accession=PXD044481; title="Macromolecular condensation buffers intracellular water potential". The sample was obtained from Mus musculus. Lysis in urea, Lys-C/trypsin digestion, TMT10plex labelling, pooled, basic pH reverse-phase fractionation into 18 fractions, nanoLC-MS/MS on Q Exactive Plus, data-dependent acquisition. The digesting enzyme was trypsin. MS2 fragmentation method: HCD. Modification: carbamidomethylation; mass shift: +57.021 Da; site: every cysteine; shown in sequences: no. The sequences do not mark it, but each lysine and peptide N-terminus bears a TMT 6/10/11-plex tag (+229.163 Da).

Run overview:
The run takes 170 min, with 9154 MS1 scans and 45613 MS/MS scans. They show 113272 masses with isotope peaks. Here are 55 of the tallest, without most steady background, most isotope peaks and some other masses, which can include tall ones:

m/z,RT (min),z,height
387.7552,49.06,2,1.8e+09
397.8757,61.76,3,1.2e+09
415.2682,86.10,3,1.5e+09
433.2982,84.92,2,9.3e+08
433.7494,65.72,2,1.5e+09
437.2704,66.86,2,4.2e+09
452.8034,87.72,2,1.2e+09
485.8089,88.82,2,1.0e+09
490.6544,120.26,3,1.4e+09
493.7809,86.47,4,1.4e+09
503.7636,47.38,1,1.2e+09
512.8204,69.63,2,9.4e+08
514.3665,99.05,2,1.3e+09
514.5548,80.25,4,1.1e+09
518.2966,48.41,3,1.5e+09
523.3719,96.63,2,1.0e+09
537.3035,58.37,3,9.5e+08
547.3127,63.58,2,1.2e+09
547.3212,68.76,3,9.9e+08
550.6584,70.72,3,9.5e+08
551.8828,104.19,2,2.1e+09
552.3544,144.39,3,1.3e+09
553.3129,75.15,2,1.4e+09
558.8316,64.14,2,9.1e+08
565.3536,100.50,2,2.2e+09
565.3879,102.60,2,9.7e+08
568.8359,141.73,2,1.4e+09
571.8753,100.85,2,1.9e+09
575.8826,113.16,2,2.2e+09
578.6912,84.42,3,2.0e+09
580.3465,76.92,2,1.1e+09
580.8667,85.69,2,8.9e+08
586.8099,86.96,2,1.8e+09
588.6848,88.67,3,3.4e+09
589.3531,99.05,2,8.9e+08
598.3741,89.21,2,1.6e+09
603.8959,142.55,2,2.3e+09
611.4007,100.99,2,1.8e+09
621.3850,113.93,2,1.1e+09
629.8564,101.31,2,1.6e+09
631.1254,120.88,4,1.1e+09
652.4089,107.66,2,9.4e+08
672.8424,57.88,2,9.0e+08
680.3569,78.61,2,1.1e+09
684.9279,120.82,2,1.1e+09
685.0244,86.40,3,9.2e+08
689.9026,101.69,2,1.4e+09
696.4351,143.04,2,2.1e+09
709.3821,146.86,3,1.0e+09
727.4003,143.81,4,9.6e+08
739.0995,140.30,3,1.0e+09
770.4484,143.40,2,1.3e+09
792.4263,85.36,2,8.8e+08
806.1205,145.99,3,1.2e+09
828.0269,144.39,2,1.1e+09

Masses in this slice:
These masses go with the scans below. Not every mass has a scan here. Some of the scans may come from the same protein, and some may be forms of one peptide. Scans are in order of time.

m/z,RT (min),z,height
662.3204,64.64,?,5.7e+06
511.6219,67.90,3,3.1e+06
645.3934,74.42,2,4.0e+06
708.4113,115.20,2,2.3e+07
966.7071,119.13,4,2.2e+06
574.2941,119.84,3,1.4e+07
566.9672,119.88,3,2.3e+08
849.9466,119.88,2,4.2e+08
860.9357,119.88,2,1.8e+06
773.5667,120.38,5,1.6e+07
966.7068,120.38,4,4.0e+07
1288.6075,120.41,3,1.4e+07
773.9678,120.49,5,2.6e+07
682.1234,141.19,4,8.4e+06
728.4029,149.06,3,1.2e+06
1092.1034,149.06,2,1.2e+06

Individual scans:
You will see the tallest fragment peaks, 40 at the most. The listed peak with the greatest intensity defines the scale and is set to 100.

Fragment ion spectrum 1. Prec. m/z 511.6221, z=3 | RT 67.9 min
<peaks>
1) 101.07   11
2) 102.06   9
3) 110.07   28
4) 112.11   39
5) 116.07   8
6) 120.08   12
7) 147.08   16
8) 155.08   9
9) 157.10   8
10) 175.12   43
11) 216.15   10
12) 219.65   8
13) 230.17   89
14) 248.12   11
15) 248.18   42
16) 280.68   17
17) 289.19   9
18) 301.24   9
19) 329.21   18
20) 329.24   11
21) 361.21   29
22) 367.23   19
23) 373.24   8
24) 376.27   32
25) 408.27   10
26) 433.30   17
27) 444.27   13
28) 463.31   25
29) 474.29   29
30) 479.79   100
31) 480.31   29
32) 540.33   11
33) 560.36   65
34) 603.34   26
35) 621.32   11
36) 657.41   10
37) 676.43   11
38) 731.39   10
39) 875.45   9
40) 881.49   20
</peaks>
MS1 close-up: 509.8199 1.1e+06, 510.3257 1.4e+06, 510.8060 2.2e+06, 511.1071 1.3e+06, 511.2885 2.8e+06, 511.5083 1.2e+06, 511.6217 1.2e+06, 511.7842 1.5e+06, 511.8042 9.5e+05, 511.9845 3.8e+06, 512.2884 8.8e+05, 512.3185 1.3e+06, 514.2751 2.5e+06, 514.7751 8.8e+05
Sequence: unknown

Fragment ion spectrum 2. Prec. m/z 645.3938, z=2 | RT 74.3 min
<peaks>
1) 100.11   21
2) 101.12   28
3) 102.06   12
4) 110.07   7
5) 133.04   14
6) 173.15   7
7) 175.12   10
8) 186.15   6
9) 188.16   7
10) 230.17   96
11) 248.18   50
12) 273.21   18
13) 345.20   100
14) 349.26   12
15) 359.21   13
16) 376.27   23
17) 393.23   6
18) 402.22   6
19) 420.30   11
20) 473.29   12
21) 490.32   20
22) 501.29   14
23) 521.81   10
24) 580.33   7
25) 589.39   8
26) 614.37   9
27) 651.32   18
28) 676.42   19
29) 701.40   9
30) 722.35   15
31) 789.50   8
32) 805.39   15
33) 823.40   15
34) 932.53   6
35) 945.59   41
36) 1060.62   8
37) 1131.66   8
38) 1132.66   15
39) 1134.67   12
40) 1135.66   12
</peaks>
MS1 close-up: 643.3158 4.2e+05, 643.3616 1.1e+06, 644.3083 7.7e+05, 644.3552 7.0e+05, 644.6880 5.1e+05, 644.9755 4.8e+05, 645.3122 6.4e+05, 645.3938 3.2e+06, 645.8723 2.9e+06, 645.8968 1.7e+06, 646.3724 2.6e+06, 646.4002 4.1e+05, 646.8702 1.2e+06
Sequence: DGVISVNK, near certain
From: Nidogen-2 (Nid2, O88322)
Interpreted peaks:
230.17 intact tag
345.20 b1+
376.27 y1+
402.22 b2+
490.32 y2+
501.29 b3+
589.39 y3+
614.37 b4+
676.42 y4+
701.40 b5+
789.50 y5+
945.59 y7+

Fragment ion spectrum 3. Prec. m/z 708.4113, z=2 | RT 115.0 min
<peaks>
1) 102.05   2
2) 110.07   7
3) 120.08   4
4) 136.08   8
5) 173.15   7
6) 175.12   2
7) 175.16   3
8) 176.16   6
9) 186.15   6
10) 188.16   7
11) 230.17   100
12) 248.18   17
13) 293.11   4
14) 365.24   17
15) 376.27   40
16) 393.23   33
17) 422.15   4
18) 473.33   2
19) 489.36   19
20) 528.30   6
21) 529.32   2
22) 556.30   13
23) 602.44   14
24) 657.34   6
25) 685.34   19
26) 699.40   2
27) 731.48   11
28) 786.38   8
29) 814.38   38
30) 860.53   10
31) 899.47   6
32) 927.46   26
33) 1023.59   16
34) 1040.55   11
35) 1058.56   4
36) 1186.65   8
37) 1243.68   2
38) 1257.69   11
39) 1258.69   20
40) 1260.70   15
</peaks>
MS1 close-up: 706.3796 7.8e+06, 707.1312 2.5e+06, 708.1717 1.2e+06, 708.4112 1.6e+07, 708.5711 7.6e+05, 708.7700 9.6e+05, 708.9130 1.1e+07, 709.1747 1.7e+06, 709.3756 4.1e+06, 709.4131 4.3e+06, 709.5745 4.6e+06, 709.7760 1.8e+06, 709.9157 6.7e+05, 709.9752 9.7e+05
Sequence: YYEELLK, near certain
From: Protein FAM91A1 (Fam91a1, Q3UVG3)
Interpreted peaks:
102.05 imm E
136.08 imm Y
230.17 intact tag
293.11 YE internal
365.24 a1+
376.27 y1+
393.23 b1+
422.15 YEE internal
489.36 y2+
528.30 a2+
556.30 b2+
602.44 y3+
657.34 a3+
685.34 b3+
699.40 prec-H2O++
731.48 y4+
786.38 a4+
814.38 b4+
860.53 y5+
899.47 a5+
927.46 b5+
1023.59 y6+
1040.55 b6+

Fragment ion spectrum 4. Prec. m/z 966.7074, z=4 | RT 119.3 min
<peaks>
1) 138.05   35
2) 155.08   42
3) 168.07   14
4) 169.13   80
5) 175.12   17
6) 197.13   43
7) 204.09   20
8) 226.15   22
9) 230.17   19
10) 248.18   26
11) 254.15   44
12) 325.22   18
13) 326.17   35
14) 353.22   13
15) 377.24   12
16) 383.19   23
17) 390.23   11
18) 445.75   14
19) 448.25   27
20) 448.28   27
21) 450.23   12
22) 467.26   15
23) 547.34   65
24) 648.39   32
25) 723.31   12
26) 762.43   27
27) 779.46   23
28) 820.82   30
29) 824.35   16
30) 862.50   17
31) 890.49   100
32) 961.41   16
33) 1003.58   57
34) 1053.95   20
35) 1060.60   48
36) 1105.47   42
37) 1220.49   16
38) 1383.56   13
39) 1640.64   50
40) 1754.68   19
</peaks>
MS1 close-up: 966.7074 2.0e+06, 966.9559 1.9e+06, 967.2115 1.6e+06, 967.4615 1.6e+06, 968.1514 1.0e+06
Sequence: FAVTNQIGPVEVDSAPVGVNPCYDGSHTCDTTAR, near certain
From: Nidogen-2 (Nid2, O88322)
Interpreted peaks:
155.08 GP internal
169.13 PV-CO internal
175.12 y1+
197.13 PV internal
230.17 intact tag
254.15 GPV internal
326.17 PVE internal
353.22 PVGV internal
377.24 b1+
383.19 GPVE internal
448.25 y4+
448.28 b2+
467.26 PVGVN internal
547.34 b3+
648.39 b4+
723.31 y6+
762.43 b5+
820.82 y14++
824.35 y7+
862.50 a6+
890.49 b6+
961.41 y8+
1003.58 b7+
1053.95 y19++
1060.60 b8+
1105.47 y10+
1220.49 y11+
1383.56 y12+
1640.64 y14+
1754.68 y15+

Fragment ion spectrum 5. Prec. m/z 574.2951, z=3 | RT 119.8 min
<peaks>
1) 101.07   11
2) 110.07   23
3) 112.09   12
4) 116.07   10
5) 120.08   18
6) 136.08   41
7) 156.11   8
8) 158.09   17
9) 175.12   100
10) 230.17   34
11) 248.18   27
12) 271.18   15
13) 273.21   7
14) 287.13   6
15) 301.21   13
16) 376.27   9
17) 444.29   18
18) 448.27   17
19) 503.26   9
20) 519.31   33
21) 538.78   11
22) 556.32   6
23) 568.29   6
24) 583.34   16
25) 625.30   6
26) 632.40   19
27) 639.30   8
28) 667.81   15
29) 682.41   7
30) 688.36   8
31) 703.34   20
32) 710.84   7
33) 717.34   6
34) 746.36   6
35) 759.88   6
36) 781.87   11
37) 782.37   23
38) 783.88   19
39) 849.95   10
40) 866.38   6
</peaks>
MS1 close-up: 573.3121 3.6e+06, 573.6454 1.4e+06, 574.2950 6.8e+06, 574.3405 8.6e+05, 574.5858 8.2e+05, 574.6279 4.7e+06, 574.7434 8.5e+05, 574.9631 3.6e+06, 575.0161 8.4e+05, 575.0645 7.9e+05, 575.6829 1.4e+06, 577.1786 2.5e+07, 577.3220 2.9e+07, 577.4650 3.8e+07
Sequence: AFALYSEDEGVLR, carrying a sodium ion in place of a proton (+21.982 Da) at an undetermined site, very likely
From: Nidogen-2 (Nid2, O88322)
Interpreted peaks:
112.09 imm R-NH3
120.08 imm F
136.08 imm Y
158.09 y1-NH3+
175.12 y1+
230.17 intact tag
271.18 y2-NH3+
273.21 a1+
301.21 b1+
444.29 y4+
448.27 b2+
519.31 b3+
568.29 prec-H2O+++
632.40 b4+
688.36 y6+
710.84 y12++

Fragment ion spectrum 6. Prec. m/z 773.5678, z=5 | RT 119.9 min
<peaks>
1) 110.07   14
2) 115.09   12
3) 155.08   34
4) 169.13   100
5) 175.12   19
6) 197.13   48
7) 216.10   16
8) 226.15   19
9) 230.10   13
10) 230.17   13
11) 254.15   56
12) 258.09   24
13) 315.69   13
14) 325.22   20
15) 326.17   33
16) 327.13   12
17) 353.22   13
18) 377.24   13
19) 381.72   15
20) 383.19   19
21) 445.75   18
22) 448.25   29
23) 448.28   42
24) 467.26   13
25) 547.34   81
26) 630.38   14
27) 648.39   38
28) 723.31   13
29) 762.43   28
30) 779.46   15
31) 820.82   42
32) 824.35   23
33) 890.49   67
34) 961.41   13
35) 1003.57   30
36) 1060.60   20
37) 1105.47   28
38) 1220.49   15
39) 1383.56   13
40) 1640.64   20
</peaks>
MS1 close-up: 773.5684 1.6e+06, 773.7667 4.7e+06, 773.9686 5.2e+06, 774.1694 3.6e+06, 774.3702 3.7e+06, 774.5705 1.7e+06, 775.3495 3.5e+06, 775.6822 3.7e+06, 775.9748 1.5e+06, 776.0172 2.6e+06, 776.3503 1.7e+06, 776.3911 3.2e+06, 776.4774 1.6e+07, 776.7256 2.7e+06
The same neutral mass as scan 4, in a different charge state. Shared peaks include that scan's y6+, y7+, y8+, y10+, y11+, y12+, y14+ and y14++.
Sequence: FAVTNQIGPVEVDSAPVGVNPCYDGSHTCDTTAR, near certain
From: Nidogen-2 (Nid2, O88322)
Interpreted peaks:
110.07 imm H
155.08 GP internal
169.13 PV-CO internal
175.12 y1+
197.13 PV internal
216.10 TN internal
230.10 PC-CO internal
230.17 intact tag
254.15 GPV internal
258.09 PC internal
326.17 PVE internal
353.22 PVGV internal
377.24 b1+
383.19 GPVE internal
448.25 y4+
448.28 b2+
467.26 PVGVN internal
547.34 b3+
630.38 b4-H2O+
648.39 b4+
723.31 y6+
762.43 b5+
820.82 y14++
824.35 y7+
890.49 b6+
961.41 y8+
1003.57 b7+
1060.60 b8+
1105.47 y10+
1220.49 y11+
1383.56 y12+
1640.64 y14+

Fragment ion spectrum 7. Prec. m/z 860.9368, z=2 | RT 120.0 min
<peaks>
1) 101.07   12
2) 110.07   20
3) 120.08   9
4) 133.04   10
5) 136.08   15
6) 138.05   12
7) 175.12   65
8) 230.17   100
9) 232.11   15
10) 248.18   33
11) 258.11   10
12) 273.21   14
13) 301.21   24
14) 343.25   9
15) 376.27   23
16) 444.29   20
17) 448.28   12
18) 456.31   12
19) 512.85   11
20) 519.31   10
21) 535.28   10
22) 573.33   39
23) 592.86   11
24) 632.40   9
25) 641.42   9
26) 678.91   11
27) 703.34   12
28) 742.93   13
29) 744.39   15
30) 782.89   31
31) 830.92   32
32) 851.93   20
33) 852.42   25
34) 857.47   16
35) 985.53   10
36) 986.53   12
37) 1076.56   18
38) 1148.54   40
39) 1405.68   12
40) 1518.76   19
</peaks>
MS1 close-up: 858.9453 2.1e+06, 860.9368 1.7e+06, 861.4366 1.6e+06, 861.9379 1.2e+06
The same neutral mass as scan 5, at another charge and at about the same time. Recurring here: that scan's b1+, b2+, b3+, b4+, y1+ and y4+.
Sequence: AFALYSEDEGVLR plus a sodium ion in place of a proton (+21.982 Da), site not determined, very likely
From: Nidogen-2 (Nid2, O88322)
Interpreted peaks:
120.08 imm F
136.08 imm Y
175.12 y1+
230.17 intact tag
273.21 a1+
301.21 b1+
444.29 y4+
448.28 b2+
519.31 b3+
573.33 y5+
632.40 b4+
851.93 prec-H2O++
852.42 prec-NH3++
1148.54 b8+

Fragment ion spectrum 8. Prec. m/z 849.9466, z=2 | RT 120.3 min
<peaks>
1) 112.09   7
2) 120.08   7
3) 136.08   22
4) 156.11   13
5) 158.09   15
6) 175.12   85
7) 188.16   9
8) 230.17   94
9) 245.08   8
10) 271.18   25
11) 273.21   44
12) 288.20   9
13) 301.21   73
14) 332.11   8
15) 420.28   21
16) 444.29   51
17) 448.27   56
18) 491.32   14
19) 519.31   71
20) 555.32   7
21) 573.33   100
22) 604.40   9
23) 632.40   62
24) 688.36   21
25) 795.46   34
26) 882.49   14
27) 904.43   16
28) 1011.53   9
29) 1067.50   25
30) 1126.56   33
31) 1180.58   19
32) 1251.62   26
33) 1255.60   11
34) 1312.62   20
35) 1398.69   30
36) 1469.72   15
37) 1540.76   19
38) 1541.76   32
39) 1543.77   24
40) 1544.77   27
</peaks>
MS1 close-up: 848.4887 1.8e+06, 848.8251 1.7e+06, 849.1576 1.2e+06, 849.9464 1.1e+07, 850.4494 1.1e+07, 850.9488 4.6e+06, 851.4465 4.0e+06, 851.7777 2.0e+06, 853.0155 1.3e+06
Against scan 7, the neutral mass is about 21.98 Da lighter. Shared peaks include scan 7's b1+, b2+, b3+, b4+, y1+, y4+ and y5+. Shifted by that mass: that scan's b8+ to 1126.56.
Sequence: AFALYSEDEGVLR, near certain
From: Nidogen-2 (Nid2, O88322)
Interpreted peaks:
112.09 imm R-NH3
120.08 imm F
136.08 imm Y
158.09 y1-NH3+
175.12 y1+
230.17 intact tag
245.08 ED internal
271.18 y2-NH3+
273.21 a1+
288.20 y2+
301.21 b1+
332.11 SED internal
420.28 a2+
444.29 y4+
448.27 b2+
491.32 a3+
519.31 b3+
555.32 y5-H2O+
573.33 y5+
604.40 a4+
632.40 b4+
688.36 y6+
795.46 b5+
882.49 b6+
904.43 y8+
1011.53 b7+
1067.50 y9+
1126.56 b8+
1180.58 y10+
1251.62 y11+
1255.60 b9+
1312.62 b10+
1398.69 y12+

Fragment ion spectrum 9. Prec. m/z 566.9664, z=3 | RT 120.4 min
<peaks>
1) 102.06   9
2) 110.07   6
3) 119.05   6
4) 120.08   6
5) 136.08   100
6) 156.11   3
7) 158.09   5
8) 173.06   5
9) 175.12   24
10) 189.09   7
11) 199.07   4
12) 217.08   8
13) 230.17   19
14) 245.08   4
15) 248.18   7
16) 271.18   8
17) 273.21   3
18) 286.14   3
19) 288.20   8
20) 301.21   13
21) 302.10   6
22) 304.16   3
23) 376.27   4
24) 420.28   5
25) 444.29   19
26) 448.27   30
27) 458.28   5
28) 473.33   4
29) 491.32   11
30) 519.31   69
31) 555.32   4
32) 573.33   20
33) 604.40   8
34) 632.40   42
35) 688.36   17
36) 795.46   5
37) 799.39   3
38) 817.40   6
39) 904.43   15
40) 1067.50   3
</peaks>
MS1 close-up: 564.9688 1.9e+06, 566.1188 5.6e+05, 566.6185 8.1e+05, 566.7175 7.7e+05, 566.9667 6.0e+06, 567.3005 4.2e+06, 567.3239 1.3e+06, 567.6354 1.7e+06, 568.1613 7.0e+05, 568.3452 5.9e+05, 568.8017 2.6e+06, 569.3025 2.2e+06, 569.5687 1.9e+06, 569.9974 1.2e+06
Same neutral mass as scan 8, at another charge and at about the same time. Recurring here: that scan's b5+, y1+, y2+, y4+, y5+, y6+, y8+ and y9+.
Sequence: AFALYSEDEGVLR, near certain
From: Nidogen-2 (Nid2, O88322)
Interpreted peaks:
102.06 imm E
120.08 imm F
136.08 imm Y
158.09 y1-NH3+
175.12 y1+
189.09 SE-CO internal
199.07 SE-H2O internal
217.08 SE internal
230.17 intact tag
245.08 ED internal
271.18 y2-NH3+
273.21 a1+
286.14 EGV internal
288.20 y2+
301.21 b1+
302.10 DEG internal
420.28 a2+
444.29 y4+
448.27 b2+
491.32 a3+
519.31 b3+
555.32 y5-H2O+
573.33 y5+
604.40 a4+
632.40 b4+
688.36 y6+
795.46 b5+
799.39 y7-H2O+
817.40 y7+
904.43 y8+
1067.50 y9+

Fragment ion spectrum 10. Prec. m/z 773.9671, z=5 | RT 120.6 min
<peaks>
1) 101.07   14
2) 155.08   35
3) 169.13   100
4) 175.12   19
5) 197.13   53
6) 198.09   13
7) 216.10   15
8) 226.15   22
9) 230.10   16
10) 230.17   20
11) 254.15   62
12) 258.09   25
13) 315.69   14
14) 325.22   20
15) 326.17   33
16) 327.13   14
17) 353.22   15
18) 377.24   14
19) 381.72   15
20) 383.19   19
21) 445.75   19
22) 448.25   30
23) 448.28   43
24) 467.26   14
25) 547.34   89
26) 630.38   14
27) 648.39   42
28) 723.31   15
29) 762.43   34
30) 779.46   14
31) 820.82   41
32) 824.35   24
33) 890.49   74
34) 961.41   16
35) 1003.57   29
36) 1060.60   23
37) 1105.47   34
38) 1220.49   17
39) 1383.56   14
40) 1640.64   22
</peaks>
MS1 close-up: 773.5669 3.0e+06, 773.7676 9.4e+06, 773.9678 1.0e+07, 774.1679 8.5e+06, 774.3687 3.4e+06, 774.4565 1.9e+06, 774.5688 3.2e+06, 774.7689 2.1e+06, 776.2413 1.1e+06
Sequence: FAVTNQIGPVEVDSAPVGVNPCYDGSHTCDTTAR as its M+2 isotope, likely; FAVTNQIGPVEVDSAPVGVN(deam)PCYDGSHTCDTTAR as its M+1 isotope, long shot
Either deamidation, or the instrument picked a heavier isotope.
From: Nidogen-2 (Nid2, O88322)
Interpreted peaks (top candidate):
101.07 imm Q
155.08 GP internal
169.13 PV-CO internal
175.12 y1+
197.13 PV internal
198.09 TN-H2O internal
216.10 TN internal
230.10 PC-CO internal
230.17 intact tag
254.15 GPV internal
258.09 PC internal
326.17 PVE internal
353.22 PVGV internal
377.24 b1+
383.19 GPVE internal
448.25 y4+
448.28 b2+
467.26 PVGVN internal
547.34 b3+
630.38 b4-H2O+
648.39 b4+
723.31 y6+
762.43 b5+
820.82 y14++
824.35 y7+
890.49 b6+
961.41 y8+
1003.57 b7+
1060.60 b8+
1105.47 y10+
1220.49 y11+
1383.56 y12+
1640.64 y14+

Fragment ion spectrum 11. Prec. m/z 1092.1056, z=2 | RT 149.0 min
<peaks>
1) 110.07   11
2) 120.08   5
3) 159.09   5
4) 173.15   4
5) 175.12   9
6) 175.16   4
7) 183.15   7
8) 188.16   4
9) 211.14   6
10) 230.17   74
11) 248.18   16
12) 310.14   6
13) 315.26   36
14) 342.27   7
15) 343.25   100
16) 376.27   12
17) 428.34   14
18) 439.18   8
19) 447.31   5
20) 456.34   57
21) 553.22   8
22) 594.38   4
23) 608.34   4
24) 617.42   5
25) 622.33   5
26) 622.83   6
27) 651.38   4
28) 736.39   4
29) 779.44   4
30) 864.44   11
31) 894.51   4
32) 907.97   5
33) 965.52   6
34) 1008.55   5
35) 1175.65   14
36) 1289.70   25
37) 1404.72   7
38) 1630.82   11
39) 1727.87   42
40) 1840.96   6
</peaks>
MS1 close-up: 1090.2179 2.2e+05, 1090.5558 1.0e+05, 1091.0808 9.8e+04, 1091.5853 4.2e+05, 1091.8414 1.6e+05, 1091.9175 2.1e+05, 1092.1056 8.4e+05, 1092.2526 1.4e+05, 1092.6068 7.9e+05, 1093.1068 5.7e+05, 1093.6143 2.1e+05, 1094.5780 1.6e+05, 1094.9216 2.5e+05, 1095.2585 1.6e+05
Sequence: LLPPEDNPLWQYLLSR, near certain
From: Catechol O-methyltransferase domain-containing protein 1 (Comtd1, Q8BIG7)
Interpreted peaks:
159.09 imm W
175.12 y1+
183.15 LP-CO internal
211.14 LP internal
230.17 intact tag
315.26 a1+
343.25 b1+
428.34 a2+
439.18 PPED internal
456.34 b2+
553.22 PPEDN internal
651.38 y5+
779.44 y6+
864.44 y14++
894.51 b6+
965.52 y7+
1008.55 b7+
1175.65 y9+
1289.70 y10+
1404.72 y11+
1630.82 y13+
1727.87 y14+
1840.96 y15+

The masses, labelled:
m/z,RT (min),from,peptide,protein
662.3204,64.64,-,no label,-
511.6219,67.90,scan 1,no label,-
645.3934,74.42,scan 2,DGVISVNK,Nid2
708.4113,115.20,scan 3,YYEELLK,Fam91a1
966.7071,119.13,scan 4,FAVTNQIGPVEVDSAPVGVNPCYDGSHTCDTTAR,Nid2
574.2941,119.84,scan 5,AFALYSEDEGVLR with a sodium ion in place of a proton (+21.982 Da) (unlocalised),Nid2
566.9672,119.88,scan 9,AFALYSEDEGVLR,Nid2
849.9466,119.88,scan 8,AFALYSEDEGVLR,Nid2
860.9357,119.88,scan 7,AFALYSEDEGVLR + a sodium ion in place of a proton (+21.982 Da) (site open),Nid2
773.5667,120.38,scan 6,FAVTNQIGPVEVDSAPVGVNPCYDGSHTCDTTAR,Nid2
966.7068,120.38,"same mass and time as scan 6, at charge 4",FAVTNQIGPVEVDSAPVGVNPCYDGSHTCDTTAR,Nid2
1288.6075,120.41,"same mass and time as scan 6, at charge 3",FAVTNQIGPVEVDSAPVGVNPCYDGSHTCDTTAR,Nid2
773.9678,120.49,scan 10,FAVTNQIGPVEVDSAPVGVNPCYDGSHTCDTTAR as its M+2 isotope (uncertain),Nid2
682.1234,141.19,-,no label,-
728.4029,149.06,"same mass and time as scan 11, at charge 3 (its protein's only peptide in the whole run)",LLPPEDNPLWQYLLSR,Comtd1 (rests on one peptide)
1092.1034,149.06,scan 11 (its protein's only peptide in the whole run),LLPPEDNPLWQYLLSR,Comtd1 (rests on one peptide)

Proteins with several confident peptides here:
- Scans 2, 4, 5, 6, 7, 8, 9 and 10: 3 peptides of Nidogen-2 (Nid2, O88322). These scans cover residues 752-798 and 1364-1371 of its 1403 residues.